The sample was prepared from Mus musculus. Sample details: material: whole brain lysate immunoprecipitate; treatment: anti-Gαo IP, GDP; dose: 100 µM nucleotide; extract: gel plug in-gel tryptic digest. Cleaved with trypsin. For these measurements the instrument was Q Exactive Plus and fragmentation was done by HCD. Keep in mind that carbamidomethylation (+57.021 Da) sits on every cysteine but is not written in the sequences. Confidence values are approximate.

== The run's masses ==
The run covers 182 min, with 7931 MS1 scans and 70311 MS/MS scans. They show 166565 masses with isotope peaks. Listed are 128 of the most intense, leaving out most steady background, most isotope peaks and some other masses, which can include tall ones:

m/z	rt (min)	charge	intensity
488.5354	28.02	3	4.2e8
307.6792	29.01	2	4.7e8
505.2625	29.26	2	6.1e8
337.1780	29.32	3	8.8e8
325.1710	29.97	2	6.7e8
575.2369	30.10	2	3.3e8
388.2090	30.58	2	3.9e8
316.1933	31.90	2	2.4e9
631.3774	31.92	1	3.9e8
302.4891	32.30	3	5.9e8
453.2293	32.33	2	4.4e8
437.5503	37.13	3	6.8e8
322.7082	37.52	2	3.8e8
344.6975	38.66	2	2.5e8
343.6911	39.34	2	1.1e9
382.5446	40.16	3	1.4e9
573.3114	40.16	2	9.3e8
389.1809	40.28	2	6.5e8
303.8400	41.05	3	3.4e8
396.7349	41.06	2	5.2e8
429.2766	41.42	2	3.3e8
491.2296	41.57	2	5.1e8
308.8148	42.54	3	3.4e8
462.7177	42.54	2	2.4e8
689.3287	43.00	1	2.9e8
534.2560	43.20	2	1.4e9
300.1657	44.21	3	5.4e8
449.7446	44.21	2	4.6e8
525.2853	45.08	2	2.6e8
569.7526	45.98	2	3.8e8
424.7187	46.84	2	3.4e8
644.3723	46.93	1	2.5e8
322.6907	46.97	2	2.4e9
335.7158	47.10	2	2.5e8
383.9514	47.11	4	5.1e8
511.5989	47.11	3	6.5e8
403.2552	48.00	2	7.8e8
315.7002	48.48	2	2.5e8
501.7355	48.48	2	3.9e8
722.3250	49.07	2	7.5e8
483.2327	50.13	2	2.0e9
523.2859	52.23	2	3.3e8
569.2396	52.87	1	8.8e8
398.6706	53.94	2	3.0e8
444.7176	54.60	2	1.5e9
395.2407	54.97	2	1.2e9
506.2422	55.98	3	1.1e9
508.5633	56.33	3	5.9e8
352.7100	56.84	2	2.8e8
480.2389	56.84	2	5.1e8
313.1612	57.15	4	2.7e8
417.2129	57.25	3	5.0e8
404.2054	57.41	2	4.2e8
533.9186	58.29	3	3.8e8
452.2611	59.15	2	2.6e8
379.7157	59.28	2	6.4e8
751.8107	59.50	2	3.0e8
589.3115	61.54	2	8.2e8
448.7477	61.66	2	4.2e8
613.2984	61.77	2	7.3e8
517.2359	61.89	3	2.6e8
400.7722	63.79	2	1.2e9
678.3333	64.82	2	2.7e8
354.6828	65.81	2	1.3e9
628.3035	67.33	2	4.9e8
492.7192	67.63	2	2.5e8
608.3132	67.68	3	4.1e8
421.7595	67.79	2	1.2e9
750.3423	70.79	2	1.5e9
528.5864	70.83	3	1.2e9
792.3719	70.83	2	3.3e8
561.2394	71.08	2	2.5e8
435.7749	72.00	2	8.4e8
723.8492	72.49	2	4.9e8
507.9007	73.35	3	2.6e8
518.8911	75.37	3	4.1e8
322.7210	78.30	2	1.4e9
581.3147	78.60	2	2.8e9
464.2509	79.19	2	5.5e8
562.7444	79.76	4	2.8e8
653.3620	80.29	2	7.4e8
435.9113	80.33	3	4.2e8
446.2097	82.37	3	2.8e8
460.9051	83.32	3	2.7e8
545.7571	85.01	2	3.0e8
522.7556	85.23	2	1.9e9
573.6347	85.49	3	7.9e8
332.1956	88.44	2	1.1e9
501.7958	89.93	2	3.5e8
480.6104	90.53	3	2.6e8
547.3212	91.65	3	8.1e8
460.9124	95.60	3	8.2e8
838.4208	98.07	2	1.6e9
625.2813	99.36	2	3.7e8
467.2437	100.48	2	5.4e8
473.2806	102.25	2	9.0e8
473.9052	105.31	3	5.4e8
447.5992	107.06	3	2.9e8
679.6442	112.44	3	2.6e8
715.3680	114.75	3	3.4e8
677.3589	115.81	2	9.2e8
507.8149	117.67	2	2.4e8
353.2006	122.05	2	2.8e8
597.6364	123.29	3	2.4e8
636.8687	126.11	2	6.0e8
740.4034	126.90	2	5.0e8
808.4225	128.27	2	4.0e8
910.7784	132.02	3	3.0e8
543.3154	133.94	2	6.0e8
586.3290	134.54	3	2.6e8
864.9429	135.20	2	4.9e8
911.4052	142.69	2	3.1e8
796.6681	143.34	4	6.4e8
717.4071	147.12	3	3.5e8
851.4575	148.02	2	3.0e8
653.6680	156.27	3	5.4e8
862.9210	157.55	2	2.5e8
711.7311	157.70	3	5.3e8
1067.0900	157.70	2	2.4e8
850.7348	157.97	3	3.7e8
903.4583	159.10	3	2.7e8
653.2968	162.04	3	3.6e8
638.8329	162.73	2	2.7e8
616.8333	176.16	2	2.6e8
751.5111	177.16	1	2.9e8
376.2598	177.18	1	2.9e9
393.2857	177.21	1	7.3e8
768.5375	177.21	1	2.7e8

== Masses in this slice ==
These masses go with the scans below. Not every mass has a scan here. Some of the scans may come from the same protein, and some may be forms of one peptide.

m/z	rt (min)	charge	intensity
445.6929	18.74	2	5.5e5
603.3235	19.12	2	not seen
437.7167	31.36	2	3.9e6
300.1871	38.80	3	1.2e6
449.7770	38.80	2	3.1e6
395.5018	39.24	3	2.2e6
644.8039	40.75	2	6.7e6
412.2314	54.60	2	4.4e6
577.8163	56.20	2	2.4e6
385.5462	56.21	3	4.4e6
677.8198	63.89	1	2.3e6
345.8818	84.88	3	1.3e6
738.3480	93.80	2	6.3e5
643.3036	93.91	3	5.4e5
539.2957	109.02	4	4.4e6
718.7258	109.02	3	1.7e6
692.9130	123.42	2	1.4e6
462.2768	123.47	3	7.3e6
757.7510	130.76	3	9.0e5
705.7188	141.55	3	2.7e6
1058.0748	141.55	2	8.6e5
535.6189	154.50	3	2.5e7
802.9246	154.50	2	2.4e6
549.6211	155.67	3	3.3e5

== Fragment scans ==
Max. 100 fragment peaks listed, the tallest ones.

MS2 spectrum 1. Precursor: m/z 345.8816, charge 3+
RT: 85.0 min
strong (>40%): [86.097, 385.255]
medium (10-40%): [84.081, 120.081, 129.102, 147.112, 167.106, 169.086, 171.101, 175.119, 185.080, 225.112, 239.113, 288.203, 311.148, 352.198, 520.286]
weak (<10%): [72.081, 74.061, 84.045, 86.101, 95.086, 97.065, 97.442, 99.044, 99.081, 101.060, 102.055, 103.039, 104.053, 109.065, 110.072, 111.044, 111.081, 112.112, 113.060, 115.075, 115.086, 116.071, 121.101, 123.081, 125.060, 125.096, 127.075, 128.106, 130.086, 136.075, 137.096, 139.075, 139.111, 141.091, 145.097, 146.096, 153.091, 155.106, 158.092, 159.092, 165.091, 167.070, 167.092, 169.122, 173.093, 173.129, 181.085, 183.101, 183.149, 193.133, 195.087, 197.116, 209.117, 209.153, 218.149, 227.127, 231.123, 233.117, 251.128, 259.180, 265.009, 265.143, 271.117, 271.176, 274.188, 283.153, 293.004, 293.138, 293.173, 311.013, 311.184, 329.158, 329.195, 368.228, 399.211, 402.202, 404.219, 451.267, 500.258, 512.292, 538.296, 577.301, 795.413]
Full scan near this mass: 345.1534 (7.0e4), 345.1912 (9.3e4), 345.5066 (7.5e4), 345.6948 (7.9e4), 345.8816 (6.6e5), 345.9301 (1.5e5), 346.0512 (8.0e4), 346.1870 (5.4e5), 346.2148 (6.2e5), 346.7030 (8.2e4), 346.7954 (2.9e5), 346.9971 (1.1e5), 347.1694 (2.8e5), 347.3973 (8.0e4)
Shortlist:
1. THLVSIPLR (99%)
From: Actin filament-associated protein 1 (Afap1, Q80YS6)
Fragment matches:
  72.081 imm. V
  74.061 a(1)
  86.097 imm. L/I
  110.072 imm. H
  158.092 y(1)-NH3
  175.119 y(1)
  193.133 y(3)^2
  239.113 b(2)
  271.176 y(2)-NH3
  288.203 y(2)
  352.198 b(3)
  368.228 y(3)-NH3
  385.255 y(3)
  451.267 b(4)
  520.286 b(5)-H2O
  538.296 b(5)

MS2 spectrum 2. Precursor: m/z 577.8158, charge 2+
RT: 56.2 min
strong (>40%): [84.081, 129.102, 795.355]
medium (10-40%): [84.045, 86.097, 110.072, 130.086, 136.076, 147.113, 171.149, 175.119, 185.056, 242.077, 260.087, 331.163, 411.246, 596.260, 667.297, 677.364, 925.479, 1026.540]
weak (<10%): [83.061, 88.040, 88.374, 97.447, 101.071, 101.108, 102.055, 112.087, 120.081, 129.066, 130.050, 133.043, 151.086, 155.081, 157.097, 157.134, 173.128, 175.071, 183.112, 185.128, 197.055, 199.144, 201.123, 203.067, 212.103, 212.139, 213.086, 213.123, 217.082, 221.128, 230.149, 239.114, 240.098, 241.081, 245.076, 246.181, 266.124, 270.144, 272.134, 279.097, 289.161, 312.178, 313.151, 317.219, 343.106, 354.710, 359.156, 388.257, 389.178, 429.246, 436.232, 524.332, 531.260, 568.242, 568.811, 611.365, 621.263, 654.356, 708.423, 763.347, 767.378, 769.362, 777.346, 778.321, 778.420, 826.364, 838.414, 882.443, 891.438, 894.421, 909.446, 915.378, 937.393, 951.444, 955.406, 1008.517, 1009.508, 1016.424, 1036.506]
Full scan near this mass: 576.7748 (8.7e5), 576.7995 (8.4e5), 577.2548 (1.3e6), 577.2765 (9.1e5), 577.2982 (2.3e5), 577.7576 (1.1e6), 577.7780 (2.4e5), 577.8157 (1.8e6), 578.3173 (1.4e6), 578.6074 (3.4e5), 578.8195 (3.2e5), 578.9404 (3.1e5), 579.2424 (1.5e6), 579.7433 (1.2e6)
Shortlist:
1. KTFTTGMAAVK (99%)
From: Unconventional myosin-XVIIIa (Myo18a, Q9JMH9)
Fragment matches:
  84.081 imm. K-NH3
  101.108 a(1)
  120.081 imm. F
  129.102 y(1)-H2O
  130.086 y(1)-NH3
  147.113 y(1)
  212.139 b(2)-H2O
  213.123 b(2)-NH3
  230.149 b(2)
  246.181 y(2)
  317.219 y(3)
  388.257 y(4)
  568.811 prec-H2O^2
  677.364 y(7)
  767.378 b(7)
  778.420 y(8)
  838.414 b(8)
  891.438 b(9)-H2O
  909.446 b(9)
  925.479 y(9)
  1008.517 b(10)
  1009.508 y(10)-NH3
  1026.540 y(10)
Likely also present: DSGVQACFNR [z=2] - y(1) 175.119, b(2) 203.067, b(3) 260.087, y(2) 289.161, b(4) 359.156, y(3) 436.232, y(4) 596.260, y(5) 667.297, y(6) 795.355, y(7) 894.421, y(8) 951.444

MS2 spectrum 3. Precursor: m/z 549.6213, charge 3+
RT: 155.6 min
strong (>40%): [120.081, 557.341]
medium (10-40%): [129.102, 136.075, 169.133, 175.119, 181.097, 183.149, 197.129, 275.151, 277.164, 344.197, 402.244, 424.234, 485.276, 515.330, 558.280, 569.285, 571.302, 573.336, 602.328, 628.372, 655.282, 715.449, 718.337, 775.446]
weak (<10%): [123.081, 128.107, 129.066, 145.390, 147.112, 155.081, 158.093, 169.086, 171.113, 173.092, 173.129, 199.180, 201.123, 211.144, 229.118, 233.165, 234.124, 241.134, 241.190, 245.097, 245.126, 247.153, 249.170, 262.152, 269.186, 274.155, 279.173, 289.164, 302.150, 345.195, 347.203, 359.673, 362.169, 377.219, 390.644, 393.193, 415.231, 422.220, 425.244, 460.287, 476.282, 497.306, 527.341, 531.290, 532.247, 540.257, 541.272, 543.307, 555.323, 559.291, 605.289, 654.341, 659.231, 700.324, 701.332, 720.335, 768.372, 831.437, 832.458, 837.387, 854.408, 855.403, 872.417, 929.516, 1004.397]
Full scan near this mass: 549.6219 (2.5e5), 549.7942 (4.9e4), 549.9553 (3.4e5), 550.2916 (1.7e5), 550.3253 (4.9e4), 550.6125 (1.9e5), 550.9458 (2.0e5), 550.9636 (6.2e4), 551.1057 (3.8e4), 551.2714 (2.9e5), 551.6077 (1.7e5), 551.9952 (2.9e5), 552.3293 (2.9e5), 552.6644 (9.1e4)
Shortlist:
1. (+26)-LHFFM(ox)PGFAPLTAR (90%)
From: Tubulin beta-3 chain (Tubb3, Q9ERD7) (or a close relative)
Fragment matches:
  120.081 imm. F
  155.081 internal PG
  158.093 y(1)-NH3
  173.092 internal TA
  175.119 y(1)
  183.149 internal PL-CO
  211.144 internal PL
  245.097 internal M(ox)P
  249.170 a(2)
  277.164 b(2)
  279.173 y(5)^2
  302.150 internal PGF
  347.203 y(3)
  359.673 b(5)^2
  424.234 b(3)
  460.287 y(4)
  543.307 a(4)
  557.341 y(5)
  571.302 b(4)
  628.372 y(6)
  654.341 b(5)-CH4SO
  700.324 b(5)-H2O
  718.337 b(5)
  775.446 y(7)
  832.458 y(8)
  854.408 b(7)-H2O
  872.417 b(7)
  929.516 y(9)

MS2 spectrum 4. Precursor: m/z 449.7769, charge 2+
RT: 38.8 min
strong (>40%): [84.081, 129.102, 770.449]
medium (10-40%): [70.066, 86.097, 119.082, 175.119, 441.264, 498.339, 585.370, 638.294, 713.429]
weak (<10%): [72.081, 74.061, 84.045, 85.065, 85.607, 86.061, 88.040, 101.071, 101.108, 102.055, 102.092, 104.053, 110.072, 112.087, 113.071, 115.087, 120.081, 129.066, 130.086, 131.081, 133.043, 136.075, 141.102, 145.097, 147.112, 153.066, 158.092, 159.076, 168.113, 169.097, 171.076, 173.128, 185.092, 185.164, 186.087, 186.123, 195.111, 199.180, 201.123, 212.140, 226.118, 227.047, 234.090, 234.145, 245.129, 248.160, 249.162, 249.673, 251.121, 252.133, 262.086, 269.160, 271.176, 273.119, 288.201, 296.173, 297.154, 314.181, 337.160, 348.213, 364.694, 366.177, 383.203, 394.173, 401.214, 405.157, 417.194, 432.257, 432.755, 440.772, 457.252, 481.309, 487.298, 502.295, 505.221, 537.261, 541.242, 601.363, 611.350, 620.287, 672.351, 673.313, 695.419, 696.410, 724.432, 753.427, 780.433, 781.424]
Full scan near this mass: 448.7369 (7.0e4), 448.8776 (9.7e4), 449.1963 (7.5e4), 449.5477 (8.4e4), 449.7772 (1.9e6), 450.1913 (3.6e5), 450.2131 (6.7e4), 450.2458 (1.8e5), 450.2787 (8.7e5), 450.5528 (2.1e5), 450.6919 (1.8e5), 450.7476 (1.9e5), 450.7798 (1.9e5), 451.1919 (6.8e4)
Shortlist:
1. KGQSPLLR (99%)
From: Unconventional myosin-XVIIIa (Myo18a, Q9JMH9)
Fragment matches:
  70.066 imm. P
  84.045 imm. Q-NH3
  84.081 imm. K-NH3
  86.097 imm. L/I
  101.071 imm. Q
  101.108 a(1)
  112.087 imm. R-NH3
  158.092 y(1)-NH3
  168.113 b(2)-H2O
  169.097 b(2)-NH3
  175.119 y(1)
  185.092 internal SP
  186.087 internal GQ
  186.123 b(2)
  249.673 y(4)^2
  271.176 y(2)-NH3
  273.119 internal GQS
  288.201 y(2)
  296.173 b(3)-H2O
  297.154 b(3)-NH3
  314.181 b(3)
  348.213 y(6)-H2O^2
  383.203 b(4)-H2O
  401.214 b(4)
  440.772 prec-H2O^2
  441.264 prec-NH3^2
  481.309 y(4)-NH3
  498.339 y(4)
  585.370 y(5)
  611.350 b(6)
  695.419 y(6)-H2O
  713.429 y(6)
  724.432 b(7)
  753.427 y(7)-NH3
  770.449 y(7)

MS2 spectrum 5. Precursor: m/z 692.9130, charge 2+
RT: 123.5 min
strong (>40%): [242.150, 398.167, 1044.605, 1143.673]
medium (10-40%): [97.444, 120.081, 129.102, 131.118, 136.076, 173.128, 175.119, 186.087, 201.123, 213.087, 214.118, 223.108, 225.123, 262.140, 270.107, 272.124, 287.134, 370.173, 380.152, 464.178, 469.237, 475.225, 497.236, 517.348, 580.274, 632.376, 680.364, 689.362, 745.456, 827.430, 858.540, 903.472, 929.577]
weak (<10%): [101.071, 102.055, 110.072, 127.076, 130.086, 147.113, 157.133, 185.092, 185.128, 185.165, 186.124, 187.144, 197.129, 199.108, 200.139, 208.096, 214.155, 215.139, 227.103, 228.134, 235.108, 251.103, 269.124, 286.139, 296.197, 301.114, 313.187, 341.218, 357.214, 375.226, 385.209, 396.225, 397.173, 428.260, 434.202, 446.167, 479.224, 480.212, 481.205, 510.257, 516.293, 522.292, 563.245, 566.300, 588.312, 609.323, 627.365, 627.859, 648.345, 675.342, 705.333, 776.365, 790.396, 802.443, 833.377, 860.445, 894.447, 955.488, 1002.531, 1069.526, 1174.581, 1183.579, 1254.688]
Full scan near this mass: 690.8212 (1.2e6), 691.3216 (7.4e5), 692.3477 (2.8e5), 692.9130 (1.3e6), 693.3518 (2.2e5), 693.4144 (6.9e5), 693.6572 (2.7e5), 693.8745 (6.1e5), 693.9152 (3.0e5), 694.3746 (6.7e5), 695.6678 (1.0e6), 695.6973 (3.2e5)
Shortlist:
1. LQVDALIDTIKR (99%)
From: Unconventional myosin-XVIIIa (Myo18a, Q9JMH9)
Fragment matches:
  101.071 imm. Q
  175.119 y(1)
  214.155 a(2)
  225.123 b(2)-NH3
  242.150 b(2)
  286.139 internal VDA
  341.218 b(3)
  510.257 b(5)-NH3
  517.348 y(4)
  627.365 y(11)-H2O^2
  627.859 y(11)-NH3^2
  632.376 y(5)
  745.456 y(6)
  858.540 y(7)
  929.577 y(8)
  1044.605 y(9)
  1143.673 y(10)

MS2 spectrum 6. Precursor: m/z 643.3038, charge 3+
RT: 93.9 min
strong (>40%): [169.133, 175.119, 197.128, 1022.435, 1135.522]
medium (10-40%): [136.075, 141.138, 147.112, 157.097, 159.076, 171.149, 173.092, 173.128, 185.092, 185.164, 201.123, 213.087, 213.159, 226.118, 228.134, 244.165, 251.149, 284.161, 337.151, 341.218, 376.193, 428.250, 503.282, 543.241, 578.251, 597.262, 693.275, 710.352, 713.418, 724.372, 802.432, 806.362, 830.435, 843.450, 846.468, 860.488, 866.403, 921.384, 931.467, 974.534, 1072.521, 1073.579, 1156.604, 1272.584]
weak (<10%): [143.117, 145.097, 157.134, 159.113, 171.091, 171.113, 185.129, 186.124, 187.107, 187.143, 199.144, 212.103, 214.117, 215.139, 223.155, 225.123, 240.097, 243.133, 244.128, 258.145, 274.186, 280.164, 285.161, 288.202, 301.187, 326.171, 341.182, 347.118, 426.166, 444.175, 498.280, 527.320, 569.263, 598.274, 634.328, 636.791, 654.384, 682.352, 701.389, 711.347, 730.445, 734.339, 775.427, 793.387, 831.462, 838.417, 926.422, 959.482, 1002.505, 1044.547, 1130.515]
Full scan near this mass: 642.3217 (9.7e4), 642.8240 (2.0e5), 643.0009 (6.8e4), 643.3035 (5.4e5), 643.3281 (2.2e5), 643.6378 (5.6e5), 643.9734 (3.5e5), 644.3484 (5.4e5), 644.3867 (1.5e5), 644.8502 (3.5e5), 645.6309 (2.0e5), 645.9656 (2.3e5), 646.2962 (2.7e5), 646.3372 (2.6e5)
Shortlist:
1. (+26)-VASGSDLHLTDIDSDSNR (85%)
2. something else (15%)
From: Unconventional myosin-XVIIIa (Myo18a, Q9JMH9)
Fragment matches:
  169.133 a(2)
  175.119 y(1)
  197.128 b(2)
  284.161 b(3)
  341.182 b(4)
  347.118 internal SGSD
  376.193 y(3)
  543.241 b(6)
  578.251 y(5)
  636.791 y(11)^2
  693.275 y(6)
  793.387 b(8)
  806.362 y(7)
  921.384 y(8)
  1022.435 y(9)
  1135.522 y(10)
  1272.584 y(11)

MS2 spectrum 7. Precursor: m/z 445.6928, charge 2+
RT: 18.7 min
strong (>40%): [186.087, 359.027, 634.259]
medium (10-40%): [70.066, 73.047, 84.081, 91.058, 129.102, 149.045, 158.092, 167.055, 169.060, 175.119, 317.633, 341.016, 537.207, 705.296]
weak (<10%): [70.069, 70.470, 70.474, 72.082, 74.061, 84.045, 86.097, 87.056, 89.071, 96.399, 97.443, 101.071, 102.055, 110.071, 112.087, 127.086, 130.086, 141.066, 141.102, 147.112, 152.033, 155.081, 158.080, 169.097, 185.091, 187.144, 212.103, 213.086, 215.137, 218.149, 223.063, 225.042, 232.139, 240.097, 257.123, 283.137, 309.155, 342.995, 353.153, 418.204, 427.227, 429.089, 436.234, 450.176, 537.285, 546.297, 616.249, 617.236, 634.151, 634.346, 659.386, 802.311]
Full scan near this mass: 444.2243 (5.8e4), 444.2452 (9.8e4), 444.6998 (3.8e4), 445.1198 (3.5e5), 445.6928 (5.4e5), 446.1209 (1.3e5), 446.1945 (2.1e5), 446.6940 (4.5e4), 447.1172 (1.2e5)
Shortlist:
1. ANAPSCDR (99%)
From: Unconventional myosin-XVIIIa (Myo18a, Q9JMH9)
Fragment matches:
  70.066 imm. P
  87.056 imm. N
  112.087 imm. R-NH3
  141.102 internal AP-CO
  158.092 a(2)
  169.060 b(2)-NH3
  169.097 internal AP
  175.119 y(1)
  185.091 internal PS
  186.087 b(2)
  240.097 b(3)-NH3
  257.123 b(3)
  283.137 internal NAP
  317.633 y(5)^2
  353.153 y(6)^2
  450.176 y(3)
  537.207 y(4)
  616.249 y(5)-H2O
  617.236 y(5)-NH3
  634.259 y(5)
  705.296 y(6)
  802.311 y(7)-NH3

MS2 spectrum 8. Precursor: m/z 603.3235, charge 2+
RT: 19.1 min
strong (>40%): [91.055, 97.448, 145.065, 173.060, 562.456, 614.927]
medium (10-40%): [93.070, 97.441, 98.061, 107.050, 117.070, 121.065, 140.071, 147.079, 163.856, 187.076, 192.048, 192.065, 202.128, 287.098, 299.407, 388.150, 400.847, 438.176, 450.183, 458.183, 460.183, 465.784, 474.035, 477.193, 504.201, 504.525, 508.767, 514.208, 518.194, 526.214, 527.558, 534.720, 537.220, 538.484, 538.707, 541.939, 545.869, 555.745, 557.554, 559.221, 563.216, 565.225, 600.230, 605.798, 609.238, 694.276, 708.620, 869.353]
Shortlist:
1. LKRLEEECK picked at isotope +1 (45%)
2. something else (55%)
From: Actin filament-associated protein 1 (Afap1, Q80YS6), if the peptide is right
Fragment matches:
  565.225 y(4)
  694.276 y(5)

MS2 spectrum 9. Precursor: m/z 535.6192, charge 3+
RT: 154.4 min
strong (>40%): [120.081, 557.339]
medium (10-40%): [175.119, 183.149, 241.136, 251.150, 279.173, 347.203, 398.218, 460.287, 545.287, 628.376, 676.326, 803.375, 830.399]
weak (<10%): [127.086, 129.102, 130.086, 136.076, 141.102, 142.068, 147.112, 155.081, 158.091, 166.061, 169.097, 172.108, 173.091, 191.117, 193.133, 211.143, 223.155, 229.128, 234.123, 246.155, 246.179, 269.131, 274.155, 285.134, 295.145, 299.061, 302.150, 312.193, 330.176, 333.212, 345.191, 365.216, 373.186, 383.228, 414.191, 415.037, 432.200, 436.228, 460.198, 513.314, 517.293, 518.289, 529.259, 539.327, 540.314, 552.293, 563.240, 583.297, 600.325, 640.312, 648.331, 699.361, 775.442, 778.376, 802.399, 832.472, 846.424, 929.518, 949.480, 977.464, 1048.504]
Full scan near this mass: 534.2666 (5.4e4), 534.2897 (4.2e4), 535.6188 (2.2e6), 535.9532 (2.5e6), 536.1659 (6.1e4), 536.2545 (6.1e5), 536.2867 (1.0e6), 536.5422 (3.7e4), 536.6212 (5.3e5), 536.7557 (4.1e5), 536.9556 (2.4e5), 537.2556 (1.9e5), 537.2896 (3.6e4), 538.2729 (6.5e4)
Against scan 3, the neutral mass is about 42.01 Da lighter. Recurring here: scan 3's y(3), y(4), y(5), y(5)^2, y(6), y(7), y(8) and y(9). Moved by the same mass: scan 3's b(5) to 676.326, b(7) to 830.399.
Shortlist:
1. LHFFMPGFAPLTAR (99%)
From: Tubulin beta-3 chain (Tubb3, Q9ERD7) (or a close relative)
Fragment matches:
  120.081 imm. F
  127.086 internal PG-CO
  141.102 internal AP-CO
  155.081 internal PG
  158.091 y(1)-NH3
  169.097 internal AP
  173.091 internal TA
  175.119 y(1)
  183.149 internal PL-CO
  211.143 internal PL
  223.155 a(2)
  229.128 y(2)-NH3
  246.155 y(2)
  251.150 b(2)
  279.173 y(5)^2
  285.134 internal HF
  295.145 internal FF
  302.150 internal PGF
  312.193 internal PLT
  330.176 y(3)-NH3
  347.203 y(3)
  373.186 internal PGFA
  383.228 internal APLT
  398.218 b(3)
  432.200 internal HFF
  460.287 y(4)
  517.293 a(4)
  539.327 y(5)-H2O
  540.314 y(5)-NH3
  545.287 b(4)
  557.339 y(5)
  563.240 internal HFFM
  628.376 y(6)
  648.331 a(5)
  676.326 b(5)
  775.442 y(7)
  830.399 b(7)
  832.472 y(8)
  929.518 y(9)
  949.480 a(8)
  977.464 b(8)
  1048.504 b(9)

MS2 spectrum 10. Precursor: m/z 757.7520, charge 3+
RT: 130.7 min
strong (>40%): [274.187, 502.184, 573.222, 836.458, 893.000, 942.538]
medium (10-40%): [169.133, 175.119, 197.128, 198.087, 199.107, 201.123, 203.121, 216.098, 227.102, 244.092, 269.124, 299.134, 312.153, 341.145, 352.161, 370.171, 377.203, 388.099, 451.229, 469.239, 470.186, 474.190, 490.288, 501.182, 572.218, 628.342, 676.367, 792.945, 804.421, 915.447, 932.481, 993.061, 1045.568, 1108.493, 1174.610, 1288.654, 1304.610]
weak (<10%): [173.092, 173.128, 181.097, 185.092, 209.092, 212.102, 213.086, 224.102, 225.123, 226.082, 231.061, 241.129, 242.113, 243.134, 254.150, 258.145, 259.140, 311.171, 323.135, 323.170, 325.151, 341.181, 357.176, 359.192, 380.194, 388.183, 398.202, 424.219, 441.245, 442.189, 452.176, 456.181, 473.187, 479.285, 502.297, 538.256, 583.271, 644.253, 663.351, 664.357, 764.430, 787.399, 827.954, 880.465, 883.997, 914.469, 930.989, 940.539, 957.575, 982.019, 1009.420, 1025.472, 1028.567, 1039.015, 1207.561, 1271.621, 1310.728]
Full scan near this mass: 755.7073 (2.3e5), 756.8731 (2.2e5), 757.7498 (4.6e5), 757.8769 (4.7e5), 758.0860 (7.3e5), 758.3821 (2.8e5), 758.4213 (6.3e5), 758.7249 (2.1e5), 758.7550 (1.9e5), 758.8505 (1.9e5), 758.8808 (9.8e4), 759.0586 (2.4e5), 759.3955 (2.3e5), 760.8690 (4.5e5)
Shortlist:
1. AGSATVLSGSIAGLEGGSQLALRR (90%)
From: Unconventional myosin-XVIIIa (Myo18a, Q9JMH9)
Fragment matches:
  175.119 y(1)
  198.087 b(3)-H2O
  216.098 b(3)
  226.082 internal EGG-H2O
  244.092 internal EGG
  258.145 internal LSG
  269.124 b(4)-H2O
  357.176 internal GLEG
  359.192 internal SATV
  370.171 b(5)-H2O
  388.183 b(5)
  469.239 b(6)-H2O
  479.285 y(9)^2
  764.430 y(15)^2
  792.945 y(16)^2
  827.954 y(17)-NH3^2
  836.458 y(17)^2
  883.997 y(18)-H2O^2
  893.000 y(18)^2
  940.539 y(9)-NH3
  942.538 y(19)^2
  993.061 y(20)^2
  1310.728 y(13)-NH3

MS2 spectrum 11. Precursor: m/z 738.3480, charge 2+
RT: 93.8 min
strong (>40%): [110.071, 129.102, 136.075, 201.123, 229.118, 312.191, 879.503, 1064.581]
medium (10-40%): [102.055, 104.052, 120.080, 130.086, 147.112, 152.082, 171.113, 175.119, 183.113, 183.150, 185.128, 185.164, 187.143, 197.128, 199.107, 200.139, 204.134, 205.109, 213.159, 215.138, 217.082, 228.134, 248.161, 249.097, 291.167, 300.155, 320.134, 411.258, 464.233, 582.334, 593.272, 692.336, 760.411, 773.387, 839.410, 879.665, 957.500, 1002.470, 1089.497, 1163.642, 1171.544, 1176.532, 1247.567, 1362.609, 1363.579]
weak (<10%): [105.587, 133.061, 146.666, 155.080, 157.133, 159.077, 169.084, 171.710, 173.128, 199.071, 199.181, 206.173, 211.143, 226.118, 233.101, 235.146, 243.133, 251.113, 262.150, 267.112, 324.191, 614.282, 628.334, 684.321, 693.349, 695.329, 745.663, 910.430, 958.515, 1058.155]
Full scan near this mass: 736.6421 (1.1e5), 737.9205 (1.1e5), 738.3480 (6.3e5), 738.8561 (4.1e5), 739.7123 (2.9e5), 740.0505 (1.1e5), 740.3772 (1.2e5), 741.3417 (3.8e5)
Shortlist:
1. IDASSYFVESETK (99%)
From: E3 ubiquitin-protein ligase HECW1 (Hecw1, Q8K4P8)
Fragment matches:
  102.055 imm. E
  120.080 imm. F
  129.102 y(1)-H2O
  130.086 y(1)-NH3
  136.075 imm. Y
  147.112 y(1)
  201.123 a(2)
  229.118 b(2)
  248.161 y(2)
  300.155 b(3)
  464.233 y(4)
  593.272 y(5)
  692.336 y(6)
  839.410 y(7)
  1002.470 y(8)
  1089.497 y(9)
  1176.532 y(10)
  1247.567 y(11)
  1362.609 y(12)
Likely also present: TPIVGQPSIPGGPVR [z=2] - y(1) 175.119, b(2) 199.107, b(3) 312.191, b(4) 411.258, y(6) 582.334, y(9) 879.503, y(11) 1064.581, y(12) 1163.642

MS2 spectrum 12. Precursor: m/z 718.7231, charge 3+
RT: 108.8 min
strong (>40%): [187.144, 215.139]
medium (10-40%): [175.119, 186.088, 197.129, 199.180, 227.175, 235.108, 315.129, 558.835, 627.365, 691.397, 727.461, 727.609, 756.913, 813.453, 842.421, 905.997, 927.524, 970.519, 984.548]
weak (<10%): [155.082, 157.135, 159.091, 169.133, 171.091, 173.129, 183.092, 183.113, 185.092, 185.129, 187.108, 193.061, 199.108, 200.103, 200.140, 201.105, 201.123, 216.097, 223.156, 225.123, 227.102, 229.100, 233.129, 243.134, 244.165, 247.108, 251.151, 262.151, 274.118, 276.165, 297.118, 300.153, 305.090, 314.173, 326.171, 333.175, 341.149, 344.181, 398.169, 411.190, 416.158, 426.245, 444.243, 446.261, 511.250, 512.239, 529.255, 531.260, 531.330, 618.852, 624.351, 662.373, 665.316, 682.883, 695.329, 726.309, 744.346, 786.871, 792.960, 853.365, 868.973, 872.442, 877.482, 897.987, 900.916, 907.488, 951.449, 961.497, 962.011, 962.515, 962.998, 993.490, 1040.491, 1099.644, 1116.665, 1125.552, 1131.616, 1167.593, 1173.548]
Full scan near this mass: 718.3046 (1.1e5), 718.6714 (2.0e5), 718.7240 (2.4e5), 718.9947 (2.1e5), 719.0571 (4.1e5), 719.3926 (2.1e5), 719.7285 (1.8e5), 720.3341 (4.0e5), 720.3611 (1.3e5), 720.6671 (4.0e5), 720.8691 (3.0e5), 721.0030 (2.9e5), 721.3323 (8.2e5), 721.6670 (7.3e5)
Shortlist:
1. TLEGQLMQHPGLGIPRPGPR (99%)
From: Unconventional myosin-XVIIIa (Myo18a, Q9JMH9)
Fragment matches:
  155.082 internal PG
  175.119 y(1)
  186.088 internal GQ
  187.144 a(2)
  197.129 b(2)-H2O
  215.139 b(2)
  225.123 internal LE-H2O
  243.134 internal LE
  297.118 internal EGQ-H2O
  300.153 internal LEG
  315.129 internal EGQ
  326.171 b(3)-H2O
  344.181 b(3)
  426.245 y(4)
  511.250 b(5)-H2O
  512.239 b(5)-NH3
  558.835 y(11)^2
  618.852 y(12)-NH3^2
  627.365 y(12)^2
  662.373 y(6)-NH3
  682.883 y(13)-NH3^2
  691.397 y(13)^2
  756.913 y(14)^2
  813.453 y(15)^2
  868.973 y(16)-NH3^2
  877.482 y(16)^2
  905.997 y(17)^2
  962.011 y(18)-NH3^2
  962.515 y(18)-NH3^2 M+1
  970.519 y(18)^2
  1099.644 y(11)-NH3
  1116.665 y(11)

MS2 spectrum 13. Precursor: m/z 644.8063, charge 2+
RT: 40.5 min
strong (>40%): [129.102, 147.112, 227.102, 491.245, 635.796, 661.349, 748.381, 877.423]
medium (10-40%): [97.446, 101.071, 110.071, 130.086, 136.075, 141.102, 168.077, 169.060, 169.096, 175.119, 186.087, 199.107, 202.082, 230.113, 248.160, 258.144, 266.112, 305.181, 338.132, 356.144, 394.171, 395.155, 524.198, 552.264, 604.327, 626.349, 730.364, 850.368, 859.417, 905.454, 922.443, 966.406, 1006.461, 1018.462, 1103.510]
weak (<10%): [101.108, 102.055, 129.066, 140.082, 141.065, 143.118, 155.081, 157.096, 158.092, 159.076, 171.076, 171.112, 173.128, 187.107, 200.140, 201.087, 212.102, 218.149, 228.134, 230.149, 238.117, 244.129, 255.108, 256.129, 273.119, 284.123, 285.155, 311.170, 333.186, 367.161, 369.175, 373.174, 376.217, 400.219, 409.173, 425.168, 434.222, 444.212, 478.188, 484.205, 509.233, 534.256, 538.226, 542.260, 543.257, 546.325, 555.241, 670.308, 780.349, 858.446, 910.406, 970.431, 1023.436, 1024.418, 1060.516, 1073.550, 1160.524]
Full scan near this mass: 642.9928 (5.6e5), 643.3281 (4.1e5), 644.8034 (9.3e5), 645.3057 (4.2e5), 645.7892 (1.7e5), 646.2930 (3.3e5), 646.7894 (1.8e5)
Shortlist:
1. QGPEESGLGEGTK (99%)
From: Unconventional myosin-XVIIIa (Myo18a, Q9JMH9)
Fragment matches:
  101.071 a(1)
  101.108 imm. K
  102.055 imm. E
  129.102 y(1)-H2O
  130.086 y(1)-NH3
  141.065 internal GT-H2O
  143.118 internal GL-CO
  147.112 y(1)
  155.081 internal GP
  158.092 a(2)
  159.076 internal GT
  168.077 b(2)-H2O
  169.060 b(2)-NH3
  171.112 internal GL
  186.087 b(2)
  199.107 internal PE-CO
  227.102 internal PE
  228.134 internal GLG
  230.149 y(2)-H2O
  248.160 y(2)
  258.144 internal SGL
  266.112 b(3)-NH3
  284.123 internal GPE
  305.181 y(3)
  338.132 internal PEE-H2O
  356.144 internal PEE
  394.171 b(4)-H2O
  395.155 b(4)-NH3
  434.222 y(4)
  491.245 y(5)
  524.198 b(5)-NH3
  543.257 y(11)-H2O^2
  552.264 y(11)^2
  604.327 y(6)
  635.796 prec-H2O^2
  661.349 y(7)
  730.364 y(8)-H2O
  748.381 y(8)
  780.349 b(8)-H2O
  859.417 y(9)-H2O
  877.423 y(9)
  966.406 b(10)-H2O
  1006.461 y(10)
  1023.436 b(11)-H2O
  1024.418 b(11)-NH3
  1103.510 y(11)

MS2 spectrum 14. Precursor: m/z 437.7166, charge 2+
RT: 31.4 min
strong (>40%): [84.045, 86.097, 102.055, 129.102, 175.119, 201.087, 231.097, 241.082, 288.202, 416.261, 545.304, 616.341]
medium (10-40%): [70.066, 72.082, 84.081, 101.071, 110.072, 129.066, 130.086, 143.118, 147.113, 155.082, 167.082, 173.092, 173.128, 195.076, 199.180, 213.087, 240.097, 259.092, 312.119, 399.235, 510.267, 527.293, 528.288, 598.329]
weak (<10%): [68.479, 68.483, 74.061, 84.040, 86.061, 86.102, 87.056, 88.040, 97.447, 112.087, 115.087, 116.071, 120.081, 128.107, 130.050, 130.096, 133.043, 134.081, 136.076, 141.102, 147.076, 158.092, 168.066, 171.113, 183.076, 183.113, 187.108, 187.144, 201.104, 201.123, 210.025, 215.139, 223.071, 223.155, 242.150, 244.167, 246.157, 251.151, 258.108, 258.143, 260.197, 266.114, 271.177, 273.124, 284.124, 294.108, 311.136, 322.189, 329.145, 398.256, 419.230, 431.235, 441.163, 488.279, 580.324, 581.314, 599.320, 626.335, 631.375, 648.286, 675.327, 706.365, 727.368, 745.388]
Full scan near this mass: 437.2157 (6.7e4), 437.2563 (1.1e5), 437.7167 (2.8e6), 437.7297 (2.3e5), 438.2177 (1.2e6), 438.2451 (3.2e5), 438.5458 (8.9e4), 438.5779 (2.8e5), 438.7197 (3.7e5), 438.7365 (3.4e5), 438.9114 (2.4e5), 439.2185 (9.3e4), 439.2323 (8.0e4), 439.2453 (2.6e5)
Shortlist:
1. EEAEQIR (99%)
From: Coiled-coil domain-containing protein 186 (Ccdc186, Q8C9S4) (or a close relative)
Fragment matches:
  84.045 imm. E-H2O
  86.097 imm. L/I
  101.071 imm. Q
  102.055 a(1)
  112.087 imm. R-NH3
  158.092 y(1)-NH3
  173.092 internal EA-CO
  175.119 y(1)
  183.076 internal EA-H2O
  201.087 internal EA
  231.097 a(2)
  240.097 internal EQ-H2O
  241.082 b(2)-H2O
  242.150 internal QI
  258.108 internal EQ
  259.092 b(2)
  271.177 y(2)-NH3
  288.202 y(2)
  311.136 internal AEQ-H2O
  312.119 b(3)-H2O
  329.145 internal AEQ
  399.235 y(3)-NH3
  416.261 y(3)
  441.163 b(4)-H2O
  527.293 y(4)-H2O
  545.304 y(4)
  598.329 y(5)-H2O
  599.320 y(5)-NH3
  616.341 y(5)
  727.368 y(6)-H2O
  745.388 y(6)

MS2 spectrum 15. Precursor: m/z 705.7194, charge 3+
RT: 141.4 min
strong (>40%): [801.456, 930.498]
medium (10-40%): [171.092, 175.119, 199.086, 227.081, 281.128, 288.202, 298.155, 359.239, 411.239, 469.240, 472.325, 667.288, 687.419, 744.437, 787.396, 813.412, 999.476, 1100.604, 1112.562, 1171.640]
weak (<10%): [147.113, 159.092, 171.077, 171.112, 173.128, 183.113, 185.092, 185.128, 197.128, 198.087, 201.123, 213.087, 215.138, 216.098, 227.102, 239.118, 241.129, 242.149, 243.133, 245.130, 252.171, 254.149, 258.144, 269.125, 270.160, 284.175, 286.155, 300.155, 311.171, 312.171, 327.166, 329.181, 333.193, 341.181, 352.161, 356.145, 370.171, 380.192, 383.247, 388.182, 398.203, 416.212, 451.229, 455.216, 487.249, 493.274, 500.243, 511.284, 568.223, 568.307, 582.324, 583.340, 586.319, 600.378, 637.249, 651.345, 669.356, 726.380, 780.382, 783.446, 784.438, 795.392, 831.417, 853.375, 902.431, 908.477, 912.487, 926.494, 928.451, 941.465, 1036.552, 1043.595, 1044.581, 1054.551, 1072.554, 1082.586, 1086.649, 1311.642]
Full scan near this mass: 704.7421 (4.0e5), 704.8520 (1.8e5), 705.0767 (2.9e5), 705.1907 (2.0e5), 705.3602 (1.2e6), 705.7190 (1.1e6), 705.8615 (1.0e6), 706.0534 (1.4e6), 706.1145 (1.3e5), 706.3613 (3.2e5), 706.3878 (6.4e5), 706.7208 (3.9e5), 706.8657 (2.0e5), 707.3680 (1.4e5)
Against scan 10, this peptide measures about 156.10 Da lighter. Recurring here: scan 10's b(3), b(5) and y(1).
Shortlist:
1. AGSATVLSGSIAGLEGGSQLALR (99%)
From: Unconventional myosin-XVIIIa (Myo18a, Q9JMH9)
Fragment matches:
  171.112 internal GL
  173.128 internal TV-CO
  175.119 y(1)
  183.113 internal TV-H2O
  185.128 internal IA
  198.087 b(3)-H2O
  201.123 internal TV
  215.138 internal LE-CO
  216.098 b(3)
  242.149 internal QL
  243.133 internal LE
  258.144 internal LSG
  269.125 b(4)-H2O
  288.202 y(2)
  300.155 internal GLE
  311.171 internal SQL-H2O
  329.181 internal SQL
  359.239 y(3)
  370.171 b(5)-H2O
  388.182 b(5)
  469.240 b(6)-H2O
  472.325 y(4)
  487.249 b(6)
  582.324 b(7)-H2O
  586.319 y(12)^2
  600.378 y(5)
  669.356 b(8)-H2O
  687.419 y(6)
  726.380 b(9)-H2O
  744.437 y(7)
  783.446 y(8)-H2O
  784.438 y(8)-NH3
  801.456 y(8)
  813.412 b(10)-H2O
  831.417 b(10)
  912.487 y(9)-H2O
  926.494 b(11)-H2O
  930.498 y(9)
  1043.595 y(10)
  1054.551 b(13)-H2O
  1072.554 b(13)
  1082.586 y(11)-H2O
  1100.604 y(11)
  1171.640 y(12)

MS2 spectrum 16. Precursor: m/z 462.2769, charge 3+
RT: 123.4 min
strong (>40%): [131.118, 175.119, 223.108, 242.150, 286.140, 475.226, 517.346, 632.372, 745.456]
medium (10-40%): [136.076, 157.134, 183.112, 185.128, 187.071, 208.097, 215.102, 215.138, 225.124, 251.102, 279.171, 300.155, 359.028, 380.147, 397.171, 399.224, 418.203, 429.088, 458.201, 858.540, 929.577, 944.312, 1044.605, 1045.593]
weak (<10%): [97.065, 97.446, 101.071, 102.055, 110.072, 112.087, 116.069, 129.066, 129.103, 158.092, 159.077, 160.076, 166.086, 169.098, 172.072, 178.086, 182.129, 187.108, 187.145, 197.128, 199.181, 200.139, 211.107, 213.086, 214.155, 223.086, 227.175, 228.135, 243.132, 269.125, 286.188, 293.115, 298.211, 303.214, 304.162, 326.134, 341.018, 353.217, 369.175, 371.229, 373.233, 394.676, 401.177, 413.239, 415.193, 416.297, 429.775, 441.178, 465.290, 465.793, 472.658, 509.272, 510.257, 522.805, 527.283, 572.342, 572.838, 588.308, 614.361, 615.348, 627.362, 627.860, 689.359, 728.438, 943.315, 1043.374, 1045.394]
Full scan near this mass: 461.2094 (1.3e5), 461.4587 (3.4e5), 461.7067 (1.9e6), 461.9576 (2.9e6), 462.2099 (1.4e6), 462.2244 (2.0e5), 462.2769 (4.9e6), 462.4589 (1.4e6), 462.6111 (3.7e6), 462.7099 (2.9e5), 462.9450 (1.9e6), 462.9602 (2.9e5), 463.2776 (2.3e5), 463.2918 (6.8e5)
Same neutral mass as scan 5, in a different charge state and at about the same time. Shared peaks include scan 5's b(2), y(1), y(4), y(5), y(6), y(7), y(8) and y(9).
Shortlist:
1. LQVDALIDTIKR (99%)
From: Unconventional myosin-XVIIIa (Myo18a, Q9JMH9)
Fragment matches:
  101.071 imm. Q
  112.087 imm. R-NH3
  158.092 y(1)-NH3
  175.119 y(1)
  200.139 y(3)-NH3^2
  214.155 a(2)
  225.124 b(2)-NH3
  242.150 b(2)
  286.140 internal VDA
  286.188 y(2)-NH3
  298.211 internal ALI
  300.155 internal DAL
  303.214 y(2)
  373.233 y(6)^2
  399.224 internal VDAL
  413.239 internal DALI
  416.297 y(3)
  429.775 y(7)^2
  465.290 y(8)^2
  465.793 y(8)^2 M+1
  509.272 b(5)-H2O
  510.257 b(5)-NH3
  517.346 y(4)
  522.805 y(9)^2
  527.283 b(5)
  572.342 y(10)^2
  614.361 y(5)-H2O
  615.348 y(5)-NH3
  627.362 y(11)-H2O^2
  627.860 y(11)-NH3^2
  632.372 y(5)
  745.456 y(6)
  858.540 y(7)
  929.577 y(8)
  1044.605 y(9)

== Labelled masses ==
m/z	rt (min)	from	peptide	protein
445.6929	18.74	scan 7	ANAPSCDR	Myo18a
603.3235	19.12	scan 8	LKRLEEECK picked at isotope +1 (only a guess)	Afap1, if the peptide is right
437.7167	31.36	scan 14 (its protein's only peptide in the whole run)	EEAEQIR	Ccdc186 (or a close relative) (rests on one peptide)
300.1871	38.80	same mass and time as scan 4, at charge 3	KGQSPLLR	Myo18a
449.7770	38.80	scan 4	KGQSPLLR	Myo18a
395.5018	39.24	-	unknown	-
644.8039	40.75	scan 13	QGPEESGLGEGTK	Myo18a
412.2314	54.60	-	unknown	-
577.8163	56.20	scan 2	KTFTTGMAAVK	Myo18a
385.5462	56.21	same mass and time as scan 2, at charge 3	KTFTTGMAAVK	Myo18a
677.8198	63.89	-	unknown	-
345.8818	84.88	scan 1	THLVSIPLR	Afap1
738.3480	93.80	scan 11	IDASSYFVESETK	Hecw1
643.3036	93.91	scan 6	(+26)-VASGSDLHLTDIDSDSNR	Myo18a
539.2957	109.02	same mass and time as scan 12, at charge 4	TLEGQLMQHPGLGIPRPGPR	Myo18a
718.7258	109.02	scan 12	TLEGQLMQHPGLGIPRPGPR	Myo18a
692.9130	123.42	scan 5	LQVDALIDTIKR	Myo18a
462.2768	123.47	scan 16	LQVDALIDTIKR	Myo18a
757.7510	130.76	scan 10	AGSATVLSGSIAGLEGGSQLALRR	Myo18a
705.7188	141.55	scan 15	AGSATVLSGSIAGLEGGSQLALR	Myo18a
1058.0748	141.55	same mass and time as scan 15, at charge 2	AGSATVLSGSIAGLEGGSQLALR	Myo18a
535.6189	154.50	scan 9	LHFFMPGFAPLTAR	Tubb3 (or a close relative)
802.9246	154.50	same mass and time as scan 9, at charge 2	LHFFMPGFAPLTAR	Tubb3 (or a close relative)
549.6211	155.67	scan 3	(+26)-LHFFM(ox)PGFAPLTAR	Tubb3 (or a close relative)

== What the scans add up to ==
- Scans 2, 4, 5, 6, 7, 10, 12, 13, 15 and 16: 9 peptides of Unconventional myosin-XVIIIa (Myo18a, Q9JMH9). These scans cover residues 70-87, 171-190, 399-406, 731-743, 909-916, 974-997, 1003-1013 and 1023-1034 of its 2050 residues.